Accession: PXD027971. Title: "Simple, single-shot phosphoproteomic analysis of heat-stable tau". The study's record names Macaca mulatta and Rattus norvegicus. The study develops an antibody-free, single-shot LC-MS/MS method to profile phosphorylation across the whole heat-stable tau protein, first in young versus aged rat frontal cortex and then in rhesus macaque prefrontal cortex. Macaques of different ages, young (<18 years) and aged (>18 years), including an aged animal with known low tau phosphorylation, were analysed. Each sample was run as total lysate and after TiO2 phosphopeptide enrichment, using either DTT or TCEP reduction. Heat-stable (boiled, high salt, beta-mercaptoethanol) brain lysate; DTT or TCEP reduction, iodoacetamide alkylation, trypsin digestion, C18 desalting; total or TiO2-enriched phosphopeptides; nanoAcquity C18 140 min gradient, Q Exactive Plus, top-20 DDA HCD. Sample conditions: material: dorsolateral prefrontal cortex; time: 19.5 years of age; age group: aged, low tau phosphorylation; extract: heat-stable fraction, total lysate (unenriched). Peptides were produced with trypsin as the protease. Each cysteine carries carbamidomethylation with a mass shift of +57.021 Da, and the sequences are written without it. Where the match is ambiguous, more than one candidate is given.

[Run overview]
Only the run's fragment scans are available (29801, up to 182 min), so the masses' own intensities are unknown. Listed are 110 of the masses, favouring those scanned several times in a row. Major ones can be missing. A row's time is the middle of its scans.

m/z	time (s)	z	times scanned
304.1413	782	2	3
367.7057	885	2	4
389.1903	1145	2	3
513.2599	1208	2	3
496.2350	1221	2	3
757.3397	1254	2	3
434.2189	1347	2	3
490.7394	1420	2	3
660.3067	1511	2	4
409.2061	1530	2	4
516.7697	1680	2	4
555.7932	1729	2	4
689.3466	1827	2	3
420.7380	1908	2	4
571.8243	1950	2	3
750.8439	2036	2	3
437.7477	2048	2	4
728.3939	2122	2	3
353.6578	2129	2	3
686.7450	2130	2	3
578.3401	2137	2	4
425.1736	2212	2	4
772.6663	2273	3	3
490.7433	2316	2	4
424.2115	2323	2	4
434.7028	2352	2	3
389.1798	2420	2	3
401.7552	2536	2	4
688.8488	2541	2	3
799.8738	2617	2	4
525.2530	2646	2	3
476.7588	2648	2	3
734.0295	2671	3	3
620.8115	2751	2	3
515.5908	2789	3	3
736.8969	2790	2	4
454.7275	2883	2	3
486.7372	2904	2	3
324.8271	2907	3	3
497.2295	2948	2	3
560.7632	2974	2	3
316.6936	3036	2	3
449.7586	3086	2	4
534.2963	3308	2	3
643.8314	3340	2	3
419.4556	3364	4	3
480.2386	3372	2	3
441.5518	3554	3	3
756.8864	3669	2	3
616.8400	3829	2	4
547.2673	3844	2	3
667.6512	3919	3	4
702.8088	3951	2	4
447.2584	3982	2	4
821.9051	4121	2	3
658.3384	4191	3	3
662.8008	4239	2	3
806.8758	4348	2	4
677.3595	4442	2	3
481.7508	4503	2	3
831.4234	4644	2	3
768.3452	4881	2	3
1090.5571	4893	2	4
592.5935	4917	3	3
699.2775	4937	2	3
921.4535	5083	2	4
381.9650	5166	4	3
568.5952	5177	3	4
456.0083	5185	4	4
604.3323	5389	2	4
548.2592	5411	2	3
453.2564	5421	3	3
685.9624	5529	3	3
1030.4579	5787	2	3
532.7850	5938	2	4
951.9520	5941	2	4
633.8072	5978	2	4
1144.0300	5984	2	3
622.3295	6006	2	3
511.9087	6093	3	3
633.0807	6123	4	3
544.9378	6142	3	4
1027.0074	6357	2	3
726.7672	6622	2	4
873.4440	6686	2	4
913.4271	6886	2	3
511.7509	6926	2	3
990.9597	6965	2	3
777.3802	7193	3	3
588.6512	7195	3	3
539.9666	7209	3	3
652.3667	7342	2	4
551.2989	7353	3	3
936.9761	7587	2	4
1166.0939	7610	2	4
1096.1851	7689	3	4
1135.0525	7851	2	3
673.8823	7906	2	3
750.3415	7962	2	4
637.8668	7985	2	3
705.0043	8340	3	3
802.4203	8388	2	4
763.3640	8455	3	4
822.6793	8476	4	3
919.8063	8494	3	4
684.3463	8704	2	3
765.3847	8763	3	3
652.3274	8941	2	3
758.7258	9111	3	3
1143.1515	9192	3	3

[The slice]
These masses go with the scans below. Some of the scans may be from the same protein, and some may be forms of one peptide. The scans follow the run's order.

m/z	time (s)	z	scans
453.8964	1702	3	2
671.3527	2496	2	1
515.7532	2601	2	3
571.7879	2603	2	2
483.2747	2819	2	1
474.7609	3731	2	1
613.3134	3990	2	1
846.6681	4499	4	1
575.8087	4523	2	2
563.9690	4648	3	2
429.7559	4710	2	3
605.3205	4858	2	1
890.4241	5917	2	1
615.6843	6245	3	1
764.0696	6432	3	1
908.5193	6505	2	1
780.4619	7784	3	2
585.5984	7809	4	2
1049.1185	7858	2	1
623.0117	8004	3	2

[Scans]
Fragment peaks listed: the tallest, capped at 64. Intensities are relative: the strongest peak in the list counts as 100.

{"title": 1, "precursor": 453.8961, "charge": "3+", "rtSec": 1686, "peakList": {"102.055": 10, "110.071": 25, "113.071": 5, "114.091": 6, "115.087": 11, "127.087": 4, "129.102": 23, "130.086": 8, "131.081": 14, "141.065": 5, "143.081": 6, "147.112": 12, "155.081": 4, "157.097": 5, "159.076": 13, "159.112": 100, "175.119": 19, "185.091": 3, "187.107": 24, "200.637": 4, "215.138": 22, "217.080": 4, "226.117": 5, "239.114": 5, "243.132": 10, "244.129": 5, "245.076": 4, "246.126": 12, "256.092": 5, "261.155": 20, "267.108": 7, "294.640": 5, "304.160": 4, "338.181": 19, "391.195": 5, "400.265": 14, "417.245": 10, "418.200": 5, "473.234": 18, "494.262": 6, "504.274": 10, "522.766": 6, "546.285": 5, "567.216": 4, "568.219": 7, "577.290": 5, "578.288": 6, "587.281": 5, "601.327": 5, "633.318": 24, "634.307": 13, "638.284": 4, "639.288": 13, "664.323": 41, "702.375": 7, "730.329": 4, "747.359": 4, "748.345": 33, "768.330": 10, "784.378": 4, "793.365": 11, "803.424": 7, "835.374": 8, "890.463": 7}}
Fragment annotation: 159.112 = a2 | 187.107 = b2 | 129.102 = y1-H2O | 261.155 = y2 | 473.234 = y4 | 131.081 = y2²⁺ | 147.112 = y1 | 102.055 = imm. E | 130.086 = y1-NH3 | 702.375 = y6 | 803.424 = y7 | 890.463 = y8 | 522.766 = y10²⁺ | 578.288 = y11-H2O²⁺ | 494.262 = y9²⁺ | 601.327 = y5 | 244.129 = y2-NH3
Suggested sequence: SVEGPSTTKPDNK
P(correct): 99%
Alternative assignments: none
From: Microtubule associated protein 6 (MAP6, A0A5F8AFI8)
Probable co-eluting peptide: LESSVSER/2 at m/z 453.73, with 175.119 = y1 | 243.132 = b2 | 304.160 = y2 | 391.195 = y3 | 577.290 = y5 | 664.323 = y6 | 793.365 = y7

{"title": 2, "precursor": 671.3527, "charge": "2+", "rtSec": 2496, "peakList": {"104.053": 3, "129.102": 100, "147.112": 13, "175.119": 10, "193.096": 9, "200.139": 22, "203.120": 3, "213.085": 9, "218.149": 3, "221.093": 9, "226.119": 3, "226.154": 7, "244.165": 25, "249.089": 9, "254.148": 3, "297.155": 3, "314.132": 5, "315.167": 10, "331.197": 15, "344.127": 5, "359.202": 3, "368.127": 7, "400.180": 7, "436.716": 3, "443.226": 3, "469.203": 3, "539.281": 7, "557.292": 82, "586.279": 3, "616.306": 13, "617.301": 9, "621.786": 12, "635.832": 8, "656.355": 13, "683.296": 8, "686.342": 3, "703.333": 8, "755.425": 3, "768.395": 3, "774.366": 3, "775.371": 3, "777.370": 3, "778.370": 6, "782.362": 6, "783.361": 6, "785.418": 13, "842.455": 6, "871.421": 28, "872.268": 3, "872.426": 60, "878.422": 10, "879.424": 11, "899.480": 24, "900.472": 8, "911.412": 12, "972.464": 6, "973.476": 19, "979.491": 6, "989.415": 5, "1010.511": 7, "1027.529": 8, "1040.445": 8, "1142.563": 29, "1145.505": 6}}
Fragment annotation: 129.102 = y1-H2O | 557.292 = y5 | 1142.563 = y11 | 244.165 = y2 | 899.480 = y9 | 200.139 = b2 | 331.197 = y3 | 147.112 = y1 | 785.418 = b8 | 656.355 = y6 | 315.167 = b3 | 1027.529 = y10 | 635.832 = y12²⁺ | 226.154 = y2-H2O | 1010.511 = y10-NH3 | 539.281 = y5-H2O | 842.455 = y8 | 314.132 = internal PES | 686.342 = b7 | 768.395 = b8-NH3 | 755.425 = y7 | 297.155 = b3-H2O | 443.226 = b4
Suggested sequence: AKDQGSVVPESPK
P(correct): 99%
Alternative assignments: none
From: Microtubule associated protein 6 (MAP6, A0A5F8AFI8)

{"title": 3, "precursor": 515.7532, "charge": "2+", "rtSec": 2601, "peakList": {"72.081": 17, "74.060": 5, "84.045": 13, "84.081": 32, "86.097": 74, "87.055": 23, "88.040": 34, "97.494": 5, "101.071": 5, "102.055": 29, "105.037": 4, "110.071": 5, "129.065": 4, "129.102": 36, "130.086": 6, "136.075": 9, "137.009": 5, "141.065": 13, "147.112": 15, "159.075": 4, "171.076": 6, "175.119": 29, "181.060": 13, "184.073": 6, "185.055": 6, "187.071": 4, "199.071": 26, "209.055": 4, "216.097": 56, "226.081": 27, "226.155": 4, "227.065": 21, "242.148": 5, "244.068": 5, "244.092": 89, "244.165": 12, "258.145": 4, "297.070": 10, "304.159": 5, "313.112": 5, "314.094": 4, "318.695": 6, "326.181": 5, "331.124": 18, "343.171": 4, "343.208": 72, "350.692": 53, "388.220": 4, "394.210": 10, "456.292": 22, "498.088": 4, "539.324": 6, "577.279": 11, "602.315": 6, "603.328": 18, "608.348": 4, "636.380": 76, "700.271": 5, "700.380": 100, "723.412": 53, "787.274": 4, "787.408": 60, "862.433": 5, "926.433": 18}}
Fragment annotation: 700.380 = y6 | 244.092 = b2 | 636.380 = y6-CH4SO | 86.097 = imm. L/I | 343.208 = y3 | 787.408 = y7 | 216.097 = a2 | 350.692 = y6²⁺ | 723.412 = y7-CH4SO | 102.055 = imm. E | 175.119 = y1 | 226.081 = b2-H2O | 87.055 = a1 | 456.292 = y4 | 227.065 = b2-NH3 | 331.124 = b3 | 603.328 = y5 | 84.045 = imm. E-H2O | 394.210 = y7²⁺ | 318.695 = y6-CH4SO²⁺ | 326.181 = y3-NH3 | 313.112 = b3-H2O | 314.094 = b3-NH3
Suggested sequence: NESPM(ox)IPAR
P(correct): 99%
Alternative assignments: none
From: Microtubule associated protein 6 (MAP6, A0A5F8AFI8)

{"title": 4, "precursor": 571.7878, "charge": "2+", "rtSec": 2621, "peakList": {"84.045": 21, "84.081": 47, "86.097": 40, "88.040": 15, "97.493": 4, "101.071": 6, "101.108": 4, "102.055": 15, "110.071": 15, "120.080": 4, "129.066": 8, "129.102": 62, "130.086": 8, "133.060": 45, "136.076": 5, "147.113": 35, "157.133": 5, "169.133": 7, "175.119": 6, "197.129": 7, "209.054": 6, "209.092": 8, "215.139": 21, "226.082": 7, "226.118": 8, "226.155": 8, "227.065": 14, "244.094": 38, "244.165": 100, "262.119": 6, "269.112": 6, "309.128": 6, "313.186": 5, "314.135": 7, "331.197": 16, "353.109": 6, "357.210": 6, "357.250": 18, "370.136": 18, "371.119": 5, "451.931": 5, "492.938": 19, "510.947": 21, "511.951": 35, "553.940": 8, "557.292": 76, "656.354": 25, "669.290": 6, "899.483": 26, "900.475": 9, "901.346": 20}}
Against scan 2, the neutral mass is about 199.13 Da lighter. Recurring here: scan 2's y1, y2, y3, y5 and y9. Moved by the same mass: scan 2's b4 to 244.094 (b2 here).
Fragment annotation: 244.165 = y2 | 557.292 = y5 | 129.102 = y1-H2O | 84.081 = imm. K-NH3 | 244.094 = b2 | 147.113 = y1 | 899.483 = y9 | 84.045 = imm. E-H2O | 370.136 = b4-H2O | 331.197 = y3 | 102.055 = imm. E | 88.040 = a1 | 227.065 = b2-NH3 | 226.155 = y2-H2O | 130.086 = y1-NH3 | 314.135 = internal PES | 197.129 = internal VP | 169.133 = internal VP-CO | 226.082 = b2-H2O | 101.071 = imm. Q | 313.186 = y3-H2O | 371.119 = b4-NH3 | 101.108 = imm. K
Suggested sequence: DQGSVVPESPK
P(correct): 99%
Alternative assignments: none
From: Microtubule associated protein 6 (MAP6, A0A5F8AFI8)

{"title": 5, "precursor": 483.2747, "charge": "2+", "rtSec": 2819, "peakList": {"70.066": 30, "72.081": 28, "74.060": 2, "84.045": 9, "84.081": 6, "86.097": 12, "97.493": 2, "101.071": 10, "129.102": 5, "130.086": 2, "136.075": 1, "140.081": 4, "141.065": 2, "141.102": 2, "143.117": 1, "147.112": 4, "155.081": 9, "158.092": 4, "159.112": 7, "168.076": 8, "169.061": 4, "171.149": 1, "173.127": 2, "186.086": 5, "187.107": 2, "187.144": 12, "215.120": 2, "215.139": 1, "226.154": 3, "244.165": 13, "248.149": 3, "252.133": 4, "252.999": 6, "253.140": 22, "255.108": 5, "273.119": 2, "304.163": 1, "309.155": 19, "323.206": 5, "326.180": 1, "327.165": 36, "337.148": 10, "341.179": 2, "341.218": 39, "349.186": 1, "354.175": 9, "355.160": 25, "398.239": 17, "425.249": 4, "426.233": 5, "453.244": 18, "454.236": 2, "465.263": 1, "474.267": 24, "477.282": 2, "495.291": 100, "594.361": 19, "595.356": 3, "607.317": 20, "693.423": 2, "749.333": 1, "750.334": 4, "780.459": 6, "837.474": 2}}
Fragment annotation: 495.291 = y5 | 341.218 = y3 | 70.066 = imm. P | 72.081 = imm. V | 355.160 = b4-NH3 | 474.267 = prec-H2O²⁺ | 607.317 = b7-H2O | 594.361 = y6 | 453.244 = b5-H2O | 398.239 = y4 | 244.165 = y2 | 101.071 = a1 | 84.045 = imm. Q-NH3 | 354.175 = b4-H2O | 155.081 = internal PG | 168.076 = b2-H2O | 159.112 = internal SV-CO | 84.081 = imm. K-NH3 | 780.459 = y8 | 255.108 = b3-H2O | 129.102 = y1-H2O | 323.206 = y3-H2O | 186.086 = b2 | 147.112 = y1 | 252.133 = internal PGP | 169.061 = b2-NH3 | 158.092 = a2 | 226.154 = y2-H2O | 248.149 = y5²⁺ | 273.119 = b3 | 187.107 = internal SV | 693.423 = y7 | 837.474 = y9 | 130.086 = y1-NH3 | 349.186 = internal PGPP
Suggested sequence: QGSVVPGPPK
P(correct): 99%
Alternative assignments: none
From: Microtubule associated protein 6 (MAP6, A0A5F8AFI8)

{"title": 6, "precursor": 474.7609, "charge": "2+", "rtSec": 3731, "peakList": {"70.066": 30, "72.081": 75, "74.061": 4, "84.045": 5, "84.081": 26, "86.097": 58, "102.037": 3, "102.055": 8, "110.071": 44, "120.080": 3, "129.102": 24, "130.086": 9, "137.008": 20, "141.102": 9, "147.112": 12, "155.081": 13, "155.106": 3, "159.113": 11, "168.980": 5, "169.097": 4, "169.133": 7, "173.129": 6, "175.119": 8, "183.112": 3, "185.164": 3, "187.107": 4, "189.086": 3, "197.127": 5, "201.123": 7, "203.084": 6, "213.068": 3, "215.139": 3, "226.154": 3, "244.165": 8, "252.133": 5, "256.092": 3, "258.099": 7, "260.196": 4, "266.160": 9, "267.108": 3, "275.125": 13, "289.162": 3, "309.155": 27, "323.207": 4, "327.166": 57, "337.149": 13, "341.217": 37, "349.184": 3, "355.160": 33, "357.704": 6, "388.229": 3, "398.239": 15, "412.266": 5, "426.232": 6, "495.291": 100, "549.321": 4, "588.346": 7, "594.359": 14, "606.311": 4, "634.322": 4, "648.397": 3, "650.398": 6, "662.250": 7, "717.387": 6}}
Relative to scan 5, the neutral mass is about 17.03 Da lighter. Shared peaks include scan 5's y1, y2, y3, y4, y5 and y6. Moved by the same mass: that scan's b3 to 256.092.
Fragment annotation: 495.291 = y5 | 72.081 = imm. V | 327.166 = a4 | 341.217 = y3 | 355.160 = b4 | 70.066 = imm. P | 84.081 = imm. K-NH3 | 129.102 = y1-H2O | 398.239 = y4 | 594.359 = y6 | 155.081 = internal PG | 337.149 = b4-H2O | 147.112 = y1 | 159.113 = internal SV-CO | 130.086 = y1-NH3 | 244.165 = y2 | 169.133 = internal VP-CO | 84.045 = a1 | 197.127 = internal VP | 252.133 = internal PGP | 187.107 = internal SV | 323.207 = y3-H2O | 169.097 = internal SV-H2O | 256.092 = b3 | 349.184 = internal PGPP | 226.154 = y2-H2O
Suggested sequence: (pyro)-QGSVVPGPPK
P(correct): 99%
Alternative assignments: none
From: Microtubule associated protein 6 (MAP6, A0A5F8AFI8)
Probable co-eluting peptide: HHEEEIVHHKK/3 at m/z 474.91, with 275.125 = b2 | 412.266 = y3 | 549.321 = y4 | 648.397 = y5 | 662.250 = b5

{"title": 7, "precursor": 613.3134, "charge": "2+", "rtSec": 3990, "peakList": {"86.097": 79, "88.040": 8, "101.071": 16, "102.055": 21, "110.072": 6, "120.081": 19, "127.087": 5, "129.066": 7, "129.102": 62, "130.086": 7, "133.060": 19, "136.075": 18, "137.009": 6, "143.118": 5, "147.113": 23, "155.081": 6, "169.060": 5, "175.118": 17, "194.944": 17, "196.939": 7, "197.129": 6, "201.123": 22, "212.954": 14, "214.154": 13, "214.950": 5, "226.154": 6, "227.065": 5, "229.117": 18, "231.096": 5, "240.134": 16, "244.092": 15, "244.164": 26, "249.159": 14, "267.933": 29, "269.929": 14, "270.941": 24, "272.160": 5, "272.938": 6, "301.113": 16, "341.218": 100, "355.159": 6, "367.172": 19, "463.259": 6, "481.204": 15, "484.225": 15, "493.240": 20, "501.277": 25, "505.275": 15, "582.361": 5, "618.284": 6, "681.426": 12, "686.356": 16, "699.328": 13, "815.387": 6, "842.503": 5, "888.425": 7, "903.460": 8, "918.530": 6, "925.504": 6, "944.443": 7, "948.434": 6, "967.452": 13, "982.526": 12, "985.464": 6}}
Fragment annotation: 341.218 = y3 | 86.097 = imm. L/I | 129.102 = y1-H2O | 244.164 = y2 | 147.113 = y1 | 101.071 = imm. Q | 301.113 = b3 | 244.092 = b2 | 481.204 = b5-CH4SO | 982.526 = y9 | 681.426 = y6 | 88.040 = a1 | 130.086 = y1-NH3 | 463.259 = y8²⁺ | 925.504 = y8 | 226.154 = y2-H2O | 582.361 = y5 | 227.065 = b2-NH3
Suggested sequence: DQGPM(ox)VLQPPK
P(correct): 99%
Alternative assignments: none
From: Microtubule associated protein 6 (MAP6, A0A5F8AFI8)

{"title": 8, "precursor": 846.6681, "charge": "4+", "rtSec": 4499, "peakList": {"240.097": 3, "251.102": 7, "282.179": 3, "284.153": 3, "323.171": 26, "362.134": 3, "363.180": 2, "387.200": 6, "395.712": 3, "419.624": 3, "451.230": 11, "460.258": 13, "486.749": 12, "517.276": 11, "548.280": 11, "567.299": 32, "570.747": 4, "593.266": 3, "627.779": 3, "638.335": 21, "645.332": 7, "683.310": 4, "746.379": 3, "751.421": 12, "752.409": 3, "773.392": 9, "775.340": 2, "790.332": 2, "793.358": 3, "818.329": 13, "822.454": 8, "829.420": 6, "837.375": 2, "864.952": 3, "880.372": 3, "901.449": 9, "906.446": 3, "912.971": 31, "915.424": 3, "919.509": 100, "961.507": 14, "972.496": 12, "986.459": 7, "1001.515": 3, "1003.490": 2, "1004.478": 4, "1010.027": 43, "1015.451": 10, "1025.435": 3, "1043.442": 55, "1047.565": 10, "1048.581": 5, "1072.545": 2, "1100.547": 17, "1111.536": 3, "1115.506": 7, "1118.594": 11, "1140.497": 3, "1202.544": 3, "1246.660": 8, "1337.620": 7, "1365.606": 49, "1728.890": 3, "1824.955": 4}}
Fragment annotation: 919.509 = y9 | 1043.442 = b10 | 1365.606 = b13 | 1010.027 = y19²⁺ | 567.299 = y5 | 912.971 = y17²⁺ | 323.171 = internal PPQ | 638.335 = y6 | 961.507 = y18²⁺ | 818.329 = b7 | 460.258 = y9²⁺ | 751.421 = y7 | 451.230 = internal PPQQ | 548.280 = internal PPPQQ | 1118.594 = y11 | 517.276 = internal PPQPP | 1047.565 = y10 | 1015.451 = a10 | 822.454 = y8 | 1246.660 = y12 | 251.102 = b2 | 645.332 = internal PPPPQQ | 683.310 = b13²⁺ | 570.747 = b11²⁺ | 1824.955 = y17 | 1025.435 = b10-H2O | 1001.515 = y19-NH3²⁺ | 1140.497 = b11 | 284.153 = y5²⁺ | 362.134 = b3-H2O | 282.179 = internal PAL | 790.332 = a7
Suggested sequence: YSEATEHPGAPPQPPPPQQQQAQPALAPHSAR
P(correct): 90%
Alternative assignments: none
From: Microtubule associated protein 6 (MAP6, A0A5F8AFI8)

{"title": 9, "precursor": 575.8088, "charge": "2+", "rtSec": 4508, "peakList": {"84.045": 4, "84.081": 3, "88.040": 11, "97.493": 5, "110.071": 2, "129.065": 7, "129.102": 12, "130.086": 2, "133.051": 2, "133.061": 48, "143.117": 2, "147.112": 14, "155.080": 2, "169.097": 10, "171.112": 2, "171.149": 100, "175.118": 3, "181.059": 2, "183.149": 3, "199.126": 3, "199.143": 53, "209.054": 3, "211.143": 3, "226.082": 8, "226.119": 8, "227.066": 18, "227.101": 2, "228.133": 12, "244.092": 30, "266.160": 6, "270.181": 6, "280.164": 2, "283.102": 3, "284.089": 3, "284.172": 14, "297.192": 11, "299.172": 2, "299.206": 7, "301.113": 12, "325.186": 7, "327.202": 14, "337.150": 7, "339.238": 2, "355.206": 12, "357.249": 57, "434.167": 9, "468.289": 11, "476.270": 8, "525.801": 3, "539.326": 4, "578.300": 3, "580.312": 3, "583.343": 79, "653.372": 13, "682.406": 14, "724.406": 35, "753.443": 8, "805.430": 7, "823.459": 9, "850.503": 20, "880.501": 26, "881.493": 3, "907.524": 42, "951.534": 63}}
Fragment annotation: 583.343 = y5 | 357.249 = y3 | 907.524 = y9 | 244.092 = b2 | 850.503 = y8 | 227.066 = b2-NH3 | 147.112 = y1 | 682.406 = y6 | 301.113 = b3 | 129.102 = y1-H2O | 88.040 = a1 | 226.119 = internal GPA | 753.443 = y7 | 226.082 = b2-H2O | 325.186 = internal GPAV | 84.045 = imm. E-H2O | 84.081 = imm. K-NH3 | 284.089 = b3-NH3 | 283.102 = b3-H2O | 339.238 = y3-H2O | 130.086 = y1-NH3
Suggested sequence: DQGPAVPEPLK
P(correct): 99%
Alternative assignments: none
From: Microtubule associated protein 6 (MAP6, A0A5F8AFI8)
Probable co-eluting peptide: VVAGVANALAHK/2 at m/z 575.34, with 199.143 = b2 | 270.181 = b3 | 284.172 = y2 | 327.202 = b4 | 355.206 = y3 | 468.289 = y4 | 539.326 = y5 | 653.372 = y6 | 724.406 = y7 | 880.501 = y9 | 951.534 = y10

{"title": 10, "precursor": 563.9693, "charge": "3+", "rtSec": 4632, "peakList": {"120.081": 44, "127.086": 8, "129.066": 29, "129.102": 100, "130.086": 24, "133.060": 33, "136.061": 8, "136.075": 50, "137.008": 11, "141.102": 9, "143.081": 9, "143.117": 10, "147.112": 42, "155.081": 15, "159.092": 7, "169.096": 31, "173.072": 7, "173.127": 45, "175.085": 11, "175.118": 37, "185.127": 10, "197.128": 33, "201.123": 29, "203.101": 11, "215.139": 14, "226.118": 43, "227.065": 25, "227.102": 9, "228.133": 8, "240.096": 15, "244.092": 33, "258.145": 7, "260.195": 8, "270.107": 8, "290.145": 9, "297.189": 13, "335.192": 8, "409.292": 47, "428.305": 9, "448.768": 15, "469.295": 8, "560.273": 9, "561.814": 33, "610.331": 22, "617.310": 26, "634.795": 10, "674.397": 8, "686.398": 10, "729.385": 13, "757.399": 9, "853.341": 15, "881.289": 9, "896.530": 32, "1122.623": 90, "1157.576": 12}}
Relative to scan 9, this peptide measures about 539.28 Da heavier. The peaks in common include that scan's b2. Moved by the same mass: scan 9's y1 to 686.398 (y6 here), y3 to 896.530 (y8 here), y5 to 1122.623 (y10 here).
Fragment annotation: 1122.623 = y10 | 226.118 = internal GPA | 175.118 = y1 | 561.814 = y10²⁺ | 244.092 = b2 | 896.530 = y8 | 227.065 = b2-NH3 | 448.768 = y8²⁺ | 686.398 = y6
Suggested sequence: DQGPAVPEPLKTQGPR
P(correct): 90%
Alternative assignments: none
From: Microtubule associated protein 6 (MAP6, A0A5F8AFI8)

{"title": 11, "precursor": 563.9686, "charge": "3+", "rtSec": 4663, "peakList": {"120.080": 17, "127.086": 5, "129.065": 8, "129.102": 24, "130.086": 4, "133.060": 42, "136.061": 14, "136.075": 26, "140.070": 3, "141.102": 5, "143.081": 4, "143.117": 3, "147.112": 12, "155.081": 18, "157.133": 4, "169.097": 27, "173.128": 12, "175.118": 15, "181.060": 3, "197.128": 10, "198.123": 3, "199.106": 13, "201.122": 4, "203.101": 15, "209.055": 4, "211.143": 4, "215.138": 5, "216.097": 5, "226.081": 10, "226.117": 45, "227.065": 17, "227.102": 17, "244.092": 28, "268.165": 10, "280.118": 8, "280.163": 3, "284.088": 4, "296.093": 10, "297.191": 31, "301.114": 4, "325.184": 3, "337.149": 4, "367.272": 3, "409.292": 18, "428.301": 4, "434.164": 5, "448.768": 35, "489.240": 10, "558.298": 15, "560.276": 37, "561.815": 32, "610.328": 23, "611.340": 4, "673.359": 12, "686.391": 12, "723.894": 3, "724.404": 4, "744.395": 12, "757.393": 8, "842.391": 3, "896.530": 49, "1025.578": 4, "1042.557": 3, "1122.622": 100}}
The same precursor as scan 10. The peaks in common include scan 10's b2, y1, y6, y8, y8²⁺, y10 and y10²⁺.
Fragment annotation: 1122.622 = y10 | 896.530 = y8 | 226.117 = internal GPA | 448.768 = y8²⁺ | 561.815 = y10²⁺ | 244.092 = b2 | 227.065 = b2-NH3 | 175.118 = y1 | 558.298 = y5 | 686.391 = y6 | 226.081 = b2-H2O | 268.165 = internal PAV | 216.097 = a2 | 284.088 = b3-NH3 | 301.114 = b3 | 1025.578 = y9 | 325.184 = internal GPAV
Suggested sequence: DQGPAVPEPLKTQGPR
P(correct): 99%
Alternative assignments: none
From: Microtubule associated protein 6 (MAP6, A0A5F8AFI8)

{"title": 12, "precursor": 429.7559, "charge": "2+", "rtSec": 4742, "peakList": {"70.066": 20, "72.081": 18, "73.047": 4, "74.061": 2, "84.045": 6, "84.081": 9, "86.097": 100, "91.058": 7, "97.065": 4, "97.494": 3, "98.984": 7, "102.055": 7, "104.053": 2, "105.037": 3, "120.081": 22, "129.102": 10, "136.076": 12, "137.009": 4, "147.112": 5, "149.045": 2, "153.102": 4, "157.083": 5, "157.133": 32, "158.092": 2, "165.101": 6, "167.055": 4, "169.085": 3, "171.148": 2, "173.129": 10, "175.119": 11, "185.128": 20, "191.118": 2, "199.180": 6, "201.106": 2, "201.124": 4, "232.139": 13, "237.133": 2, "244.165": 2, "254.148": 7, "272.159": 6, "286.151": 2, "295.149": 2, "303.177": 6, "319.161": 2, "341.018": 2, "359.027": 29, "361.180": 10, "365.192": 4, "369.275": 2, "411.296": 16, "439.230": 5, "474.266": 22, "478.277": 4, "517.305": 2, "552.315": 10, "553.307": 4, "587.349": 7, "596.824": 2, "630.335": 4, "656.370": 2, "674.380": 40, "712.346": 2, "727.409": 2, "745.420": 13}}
Fragment annotation: 86.097 = imm. L/I | 674.380 = y6 | 157.133 = a2 | 474.266 = y4 | 185.128 = b2 | 232.139 = y2 | 745.420 = y7 | 175.119 = y1 | 173.129 = internal SL-CO | 361.180 = y3 | 254.148 = b3-H2O | 102.055 = imm. E | 587.349 = y5 | 272.159 = b3 | 84.045 = imm. E-H2O | 201.124 = internal SL | 244.165 = a3 | 158.092 = y1-NH3 | 656.370 = y6-H2O | 727.409 = y7-H2O
Suggested sequence: LASLLEGR
P(correct): 99%
Alternative assignments: none
From: SH3 and multiple ankyrin repeat domains protein 3 (SHANK3, F7G443)

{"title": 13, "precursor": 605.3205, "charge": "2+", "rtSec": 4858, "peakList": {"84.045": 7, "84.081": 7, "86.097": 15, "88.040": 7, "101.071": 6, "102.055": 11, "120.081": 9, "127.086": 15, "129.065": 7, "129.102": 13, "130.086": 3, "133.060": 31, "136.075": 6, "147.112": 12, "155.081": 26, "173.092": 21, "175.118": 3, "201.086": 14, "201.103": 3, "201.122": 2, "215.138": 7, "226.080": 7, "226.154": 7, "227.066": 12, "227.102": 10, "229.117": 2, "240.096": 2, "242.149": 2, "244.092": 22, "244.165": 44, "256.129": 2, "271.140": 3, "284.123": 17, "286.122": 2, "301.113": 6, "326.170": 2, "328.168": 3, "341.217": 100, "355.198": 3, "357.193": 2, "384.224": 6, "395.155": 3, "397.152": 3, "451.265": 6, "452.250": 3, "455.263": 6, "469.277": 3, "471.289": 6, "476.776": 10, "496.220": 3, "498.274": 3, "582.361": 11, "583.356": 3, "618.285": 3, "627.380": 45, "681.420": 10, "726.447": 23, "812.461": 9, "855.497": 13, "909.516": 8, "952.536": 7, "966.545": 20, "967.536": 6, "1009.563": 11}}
Relative to scan 7, the neutral mass is about 15.99 Da lighter. Shared peaks include scan 7's b2, b3, y1, y2, y3, y5 and y6. Shifted by that mass, divided by the ion's charge: that scan's y8 to 909.516, y8²⁺ to 455.263, y9 to 966.545.
Fragment annotation: 341.217 = y3 | 244.165 = y2 | 155.081 = internal GP | 244.092 = b2 | 966.545 = y9 | 86.097 = imm. L/I | 127.086 = internal GP-CO | 129.102 = y1-H2O | 227.066 = b2-NH3 | 147.112 = y1 | 582.361 = y5 | 681.420 = y6 | 812.461 = y7 | 909.516 = y8 | 84.081 = imm. K-NH3 | 226.154 = y2-H2O | 84.045 = imm. Q-NH3 | 88.040 = a1 | 226.080 = b2-H2O | 455.263 = y8²⁺ | 301.113 = b3 | 451.265 = y4-H2O | 101.071 = imm. Q | 328.168 = internal PMV | 452.250 = y4-NH3 | 469.277 = y4 | 130.086 = y1-NH3 | 286.122 = internal GPM | 242.149 = internal LQ
Suggested sequence: DQGPMVLQPPK
P(correct): 99%
Alternative assignments: none
From: Microtubule associated protein 6 (MAP6, A0A5F8AFI8)

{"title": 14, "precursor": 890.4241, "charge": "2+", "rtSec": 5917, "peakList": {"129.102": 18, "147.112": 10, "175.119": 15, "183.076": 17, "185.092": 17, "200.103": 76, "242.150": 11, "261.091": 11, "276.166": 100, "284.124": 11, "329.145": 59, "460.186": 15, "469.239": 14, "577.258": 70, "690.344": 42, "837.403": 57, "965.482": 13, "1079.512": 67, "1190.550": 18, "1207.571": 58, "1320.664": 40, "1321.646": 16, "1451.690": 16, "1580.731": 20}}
Fragment annotation: 276.166 = y2 | 200.103 = b2 | 577.258 = y5 | 1079.512 = y9 | 329.145 = b3 | 1207.571 = y10 | 837.403 = y7 | 690.344 = y6 | 1320.664 = y11 | 1580.731 = y13 | 1190.550 = y10-NH3 | 183.076 = b2-NH3 | 1451.690 = y12 | 175.119 = y1 | 460.186 = b4 | 242.150 = internal LQ | 261.091 = internal EM
Suggested sequence: AQEMLQNQFIGEDTR
P(correct): 99%
Alternative assignments: none
From: Bone morphogenetic protein receptor type-2 (EGK_04699, G7N8P4)

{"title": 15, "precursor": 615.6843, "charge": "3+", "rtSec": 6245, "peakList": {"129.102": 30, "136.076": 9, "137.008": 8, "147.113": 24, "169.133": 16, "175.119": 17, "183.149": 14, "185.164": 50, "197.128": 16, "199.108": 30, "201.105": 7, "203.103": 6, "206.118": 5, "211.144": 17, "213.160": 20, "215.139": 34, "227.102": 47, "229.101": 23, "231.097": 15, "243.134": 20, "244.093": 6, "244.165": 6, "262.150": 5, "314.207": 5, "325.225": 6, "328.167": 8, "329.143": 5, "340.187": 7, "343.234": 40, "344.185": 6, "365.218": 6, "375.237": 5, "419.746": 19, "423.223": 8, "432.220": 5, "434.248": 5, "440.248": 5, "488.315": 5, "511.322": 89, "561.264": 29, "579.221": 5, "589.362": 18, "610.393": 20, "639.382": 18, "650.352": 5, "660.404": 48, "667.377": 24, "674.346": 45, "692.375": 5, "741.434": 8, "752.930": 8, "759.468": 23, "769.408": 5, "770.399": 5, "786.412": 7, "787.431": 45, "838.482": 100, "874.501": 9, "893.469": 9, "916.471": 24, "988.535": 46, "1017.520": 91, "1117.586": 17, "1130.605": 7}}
Fragment annotation: 838.482 = y8 | 511.322 = y5 | 343.234 = y3 | 129.102 = y1-H2O | 147.113 = y1 | 667.377 = internal PVKN(deam)QV | 610.393 = y6 | 419.746 = y8²⁺ | 211.144 = b2 | 183.149 = a2 | 328.167 = internal VPM | 752.930 = y14²⁺ | 423.223 = internal PEPV | 741.434 = y7 | 340.187 = b3 | 325.225 = y3-H2O | 365.218 = internal VPAP | 440.248 = internal PVKN(deam)
Suggested sequence: IPEPVKN(deam)QVPMVPAPVK as its M+1 isotope
P(correct): 70%
Alternative assignments: IPEPVKNQ(deam)VPMVPAPVK as its M+1 isotope 20%
From: Microtubule associated protein 6 (MAP6, A0A5F8AFI8)

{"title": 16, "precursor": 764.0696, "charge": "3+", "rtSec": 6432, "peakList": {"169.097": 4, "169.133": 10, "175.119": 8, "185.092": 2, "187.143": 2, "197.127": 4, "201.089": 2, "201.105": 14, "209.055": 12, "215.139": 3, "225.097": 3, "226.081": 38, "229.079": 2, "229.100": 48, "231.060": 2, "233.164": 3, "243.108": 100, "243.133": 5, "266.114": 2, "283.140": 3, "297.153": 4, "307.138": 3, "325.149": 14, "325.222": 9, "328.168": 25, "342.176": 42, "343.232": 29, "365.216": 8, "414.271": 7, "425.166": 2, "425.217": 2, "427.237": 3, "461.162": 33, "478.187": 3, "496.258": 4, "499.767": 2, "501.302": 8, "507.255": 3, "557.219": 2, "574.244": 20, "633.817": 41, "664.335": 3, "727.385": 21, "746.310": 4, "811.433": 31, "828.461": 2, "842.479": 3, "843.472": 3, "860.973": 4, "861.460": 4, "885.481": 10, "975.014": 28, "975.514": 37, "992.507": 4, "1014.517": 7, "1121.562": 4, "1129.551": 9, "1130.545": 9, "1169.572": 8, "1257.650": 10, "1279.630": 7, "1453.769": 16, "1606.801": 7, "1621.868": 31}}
Fragment annotation: 243.108 = b2 | 229.100 = internal PM | 342.176 = b3 | 226.081 = b2-NH3 | 975.514 = y19²⁺ M+1 | 811.433 = y16²⁺ | 1621.868 = y16 | 343.232 = y3 | 975.014 = y19²⁺ | 328.168 = internal VPM | 727.385 = y14²⁺ | 1453.769 = y14 | 201.105 = internal PM-CO | 325.149 = b3-NH3 | 885.481 = y9 | 169.133 = internal VP-CO | 1257.650 = y12 | 1130.545 = y11 M+1 | 1129.551 = y11 | 325.222 = y3-H2O | 501.302 = y5 | 365.216 = internal VPAP | 414.271 = y4 | 1014.517 = y10 | 169.097 = internal PA | 197.127 = internal VP | 496.258 = internal PMVPA | 860.973 = y17²⁺ | 427.237 = internal VPMV | 225.097 = b2-H2O | 828.461 = y8 | 425.217 = internal PMVP
Suggested sequence: NQVPMVPAPVKDEGPMVSAPVK
P(correct): 99%
Alternative assignments: none
From: Microtubule associated protein 6 (MAP6, A0A5F8AFI8)

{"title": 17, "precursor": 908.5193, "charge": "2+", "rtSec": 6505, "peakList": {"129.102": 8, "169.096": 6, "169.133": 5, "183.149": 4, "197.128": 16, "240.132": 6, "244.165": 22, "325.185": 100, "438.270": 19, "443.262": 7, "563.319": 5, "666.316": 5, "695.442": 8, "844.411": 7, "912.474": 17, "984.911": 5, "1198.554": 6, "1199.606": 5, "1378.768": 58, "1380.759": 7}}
Fragment annotation: 325.185 = b3 | 1378.768 = y15 | 244.165 = y2 | 438.270 = b4 | 197.128 = b2 | 129.102 = y1-H2O | 695.442 = y7 | 169.096 = internal PA | 240.132 = internal PAA | 169.133 = a2
Suggested sequence: PVQIPAASQASAPILGAPK
P(correct): 90%
Alternative assignments: none
From: Microtubule associated protein 6 (MAP6, A0A5F8AFI8)

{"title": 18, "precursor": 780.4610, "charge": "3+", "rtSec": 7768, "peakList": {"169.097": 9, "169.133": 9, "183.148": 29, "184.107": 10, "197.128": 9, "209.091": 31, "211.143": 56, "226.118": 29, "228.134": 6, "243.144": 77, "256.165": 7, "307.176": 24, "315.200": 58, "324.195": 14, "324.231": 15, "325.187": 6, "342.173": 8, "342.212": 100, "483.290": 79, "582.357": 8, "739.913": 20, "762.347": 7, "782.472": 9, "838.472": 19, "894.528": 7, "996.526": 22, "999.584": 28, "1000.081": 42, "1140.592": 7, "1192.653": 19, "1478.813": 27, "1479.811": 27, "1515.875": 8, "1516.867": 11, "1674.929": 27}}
Fragment annotation: 342.212 = b3 | 483.290 = y5 | 243.144 = b2 | 315.200 = y3 | 211.143 = internal PI | 1000.081 = y19²⁺ M+1 | 183.148 = internal PI-CO | 226.118 = b2-NH3 | 999.584 = y19²⁺ | 1479.811 = y14 M+1 | 1674.929 = y16 | 1478.813 = y14 | 739.913 = y14²⁺ | 169.133 = internal VP-CO | 197.128 = internal VP | 169.097 = internal PA | 782.472 = y8 | 582.357 = y6 | 1140.592 = y11 | 325.187 = b3-NH3
Suggested sequence: NKVPIIPVPLKDQDSLVPAPAK
P(correct): 90%
Alternative assignments: none
From: Microtubule associated protein 6 (MAP6, A0A5F8AFI8)

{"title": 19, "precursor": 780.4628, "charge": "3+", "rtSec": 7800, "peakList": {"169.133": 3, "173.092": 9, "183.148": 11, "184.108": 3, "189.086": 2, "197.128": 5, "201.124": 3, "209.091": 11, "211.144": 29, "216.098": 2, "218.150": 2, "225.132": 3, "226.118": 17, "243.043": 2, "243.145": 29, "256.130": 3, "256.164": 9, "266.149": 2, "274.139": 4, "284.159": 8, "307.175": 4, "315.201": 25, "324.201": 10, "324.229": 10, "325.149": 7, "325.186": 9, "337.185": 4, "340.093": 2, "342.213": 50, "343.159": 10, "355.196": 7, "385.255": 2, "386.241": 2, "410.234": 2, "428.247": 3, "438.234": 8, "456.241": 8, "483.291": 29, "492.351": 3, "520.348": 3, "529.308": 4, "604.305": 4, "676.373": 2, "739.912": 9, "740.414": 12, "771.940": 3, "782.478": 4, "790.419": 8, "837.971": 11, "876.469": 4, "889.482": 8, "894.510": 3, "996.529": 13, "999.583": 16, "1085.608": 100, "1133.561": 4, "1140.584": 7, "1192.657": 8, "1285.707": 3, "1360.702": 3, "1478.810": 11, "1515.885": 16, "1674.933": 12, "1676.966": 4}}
The same precursor as scan 18. Shared peaks include scan 18's y3, y5, y8, y11, y14, y14²⁺, y16 and y19²⁺.
Fragment annotation: 342.213 = b3 | 211.144 = internal PI | 483.291 = y5 | 243.145 = b2 | 315.201 = y3 | 226.118 = b2-NH3 | 999.583 = y19²⁺ | 1674.933 = y16 | 740.414 = y14²⁺ M+1 | 837.971 = y16²⁺ | 1478.810 = y14 | 183.148 = internal PI-CO | 324.201 = b3-H2O | 324.229 = internal PII | 325.186 = b3-NH3 | 739.912 = y14²⁺ | 1140.584 = y11 | 197.128 = internal VP | 782.478 = y8 | 337.185 = internal PAPA | 169.133 = internal VP-CO | 520.348 = internal PIIPV | 225.132 = b2-H2O | 894.510 = y17²⁺ | 201.124 = y2-NH3 | 386.241 = y4 | 266.149 = internal PAP | 218.150 = y2
Suggested sequence: NKVPIIPVPLKDQDSLVPAPAK
P(correct): 99%
Alternative assignments: none
From: Microtubule associated protein 6 (MAP6, A0A5F8AFI8)

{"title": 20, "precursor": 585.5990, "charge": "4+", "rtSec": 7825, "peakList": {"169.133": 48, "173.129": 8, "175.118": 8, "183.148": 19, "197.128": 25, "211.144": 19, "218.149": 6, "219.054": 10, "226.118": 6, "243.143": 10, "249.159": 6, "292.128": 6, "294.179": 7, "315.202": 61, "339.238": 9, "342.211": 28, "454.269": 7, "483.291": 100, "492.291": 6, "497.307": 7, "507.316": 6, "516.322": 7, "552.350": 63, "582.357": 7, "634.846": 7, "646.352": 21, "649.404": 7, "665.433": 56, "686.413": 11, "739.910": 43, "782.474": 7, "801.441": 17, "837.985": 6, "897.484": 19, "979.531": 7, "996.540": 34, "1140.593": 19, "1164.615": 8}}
The same neutral mass as scan 19, in a different charge state and at about the same time. The peaks in common include scan 19's b3, y2, y3, y5, y8, y11, y14²⁺ and y16²⁺.
Fragment annotation: 483.291 = y5 | 552.350 = b5 | 315.202 = y3 | 665.433 = b6 | 169.133 = internal VP-CO | 739.910 = y14²⁺ | 342.211 = b3 | 197.128 = internal VP | 1140.593 = y11 | 211.144 = internal PI | 183.148 = internal PI-CO | 243.143 = b2 | 339.238 = internal PLK | 634.846 = y12²⁺ | 649.404 = b12-NH3²⁺ | 782.474 = y8 | 582.357 = y6 | 294.179 = internal PVP | 218.149 = y2 | 837.985 = y16²⁺ | 226.118 = b2-NH3
Suggested sequence: NKVPIIPVPLKDQDSLVPAPAK
P(correct): 99%
Alternative assignments: none
From: Microtubule associated protein 6 (MAP6, A0A5F8AFI8)

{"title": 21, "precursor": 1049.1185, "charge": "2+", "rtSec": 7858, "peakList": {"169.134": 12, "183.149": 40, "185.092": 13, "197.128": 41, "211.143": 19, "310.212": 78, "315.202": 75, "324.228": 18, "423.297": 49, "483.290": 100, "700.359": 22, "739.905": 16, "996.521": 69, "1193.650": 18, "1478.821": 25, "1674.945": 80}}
Relative to scan 18, the neutral mass is about 242.14 Da lighter. Recurring here: that scan's y3, y5, y14 and y16.
Fragment annotation: 483.290 = y5 | 1674.945 = y16 | 310.212 = b3 | 315.202 = y3 | 423.297 = b4 | 197.128 = b2 | 183.149 = internal PI-CO | 1478.821 = y14 | 211.143 = internal PI | 324.228 = internal PII | 169.134 = a2
Suggested sequence: VPIIPVPLKDQDSLVPAPAK
P(correct): 90%
Alternative assignments: none
From: Microtubule associated protein 6 (MAP6, A0A5F8AFI8)

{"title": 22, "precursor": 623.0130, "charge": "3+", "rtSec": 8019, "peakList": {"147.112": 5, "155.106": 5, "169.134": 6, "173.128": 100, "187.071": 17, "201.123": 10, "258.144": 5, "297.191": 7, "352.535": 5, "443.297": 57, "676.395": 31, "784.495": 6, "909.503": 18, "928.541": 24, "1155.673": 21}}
Fragment annotation: 173.128 = a2 | 443.297 = y4 | 676.395 = y14²⁺ | 928.541 = y9 | 1155.673 = y12 | 187.071 = internal GE | 201.123 = b2 | 297.191 = internal PAK | 784.495 = y7 | 258.144 = b3 | 147.112 = y1
Suggested sequence: SLGEEPVGGLGSLLDPAKK
P(correct): 90%
Alternative assignments: none
From: SH3 and multiple ankyrin repeat domains protein 3 (SHANK3, F7G443)

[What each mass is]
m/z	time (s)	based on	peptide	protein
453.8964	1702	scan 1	SVEGPSTTKPDNK	MAP6
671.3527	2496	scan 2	AKDQGSVVPESPK	MAP6
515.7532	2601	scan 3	NESPM(ox)IPAR	MAP6
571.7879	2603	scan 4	DQGSVVPESPK	MAP6
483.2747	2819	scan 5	QGSVVPGPPK	MAP6
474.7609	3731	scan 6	(pyro)-QGSVVPGPPK	MAP6
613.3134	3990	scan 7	DQGPM(ox)VLQPPK	MAP6
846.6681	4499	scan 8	YSEATEHPGAPPQPPPPQQQQAQPALAPHSAR	MAP6
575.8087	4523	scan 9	DQGPAVPEPLK	MAP6
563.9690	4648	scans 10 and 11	DQGPAVPEPLKTQGPR	MAP6
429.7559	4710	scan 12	LASLLEGR	SHANK3
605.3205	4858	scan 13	DQGPMVLQPPK	MAP6
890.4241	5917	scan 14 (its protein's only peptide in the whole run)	AQEMLQNQFIGEDTR	Bone morphogenetic protein receptor type-2 (G7N8P4) (rests on one peptide)
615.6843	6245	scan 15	IPEPVKN(deam)QVPMVPAPVK as its M+1 isotope (uncertain)	MAP6
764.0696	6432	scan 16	NQVPMVPAPVKDEGPMVSAPVK	MAP6
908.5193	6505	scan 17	PVQIPAASQASAPILGAPK	MAP6
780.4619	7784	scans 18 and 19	NKVPIIPVPLKDQDSLVPAPAK	MAP6
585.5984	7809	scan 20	NKVPIIPVPLKDQDSLVPAPAK	MAP6
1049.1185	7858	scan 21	VPIIPVPLKDQDSLVPAPAK	MAP6
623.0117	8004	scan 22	SLGEEPVGGLGSLLDPAKK	SHANK3

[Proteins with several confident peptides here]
- Scans 1, 2, 3, 4, 5, 6, 7, 8, 9, 10, 11, 13, 15, 16, 17, 18, 19, 20 and 21: 14 peptides of Microtubule associated protein 6 (MAP6, A0A5F8AFI8). These scans cover residues 33-64, 178-196, 413-425, 486-495, 540-561, 567-594, 705-715 and 727-764 of its 792 residues.
- Scans 12 and 22: 2 peptides of SH3 and multiple ankyrin repeat domains protein 3 (SHANK3, F7G443). These scans cover residues 788-795 and 1509-1527 of its 1730 residues.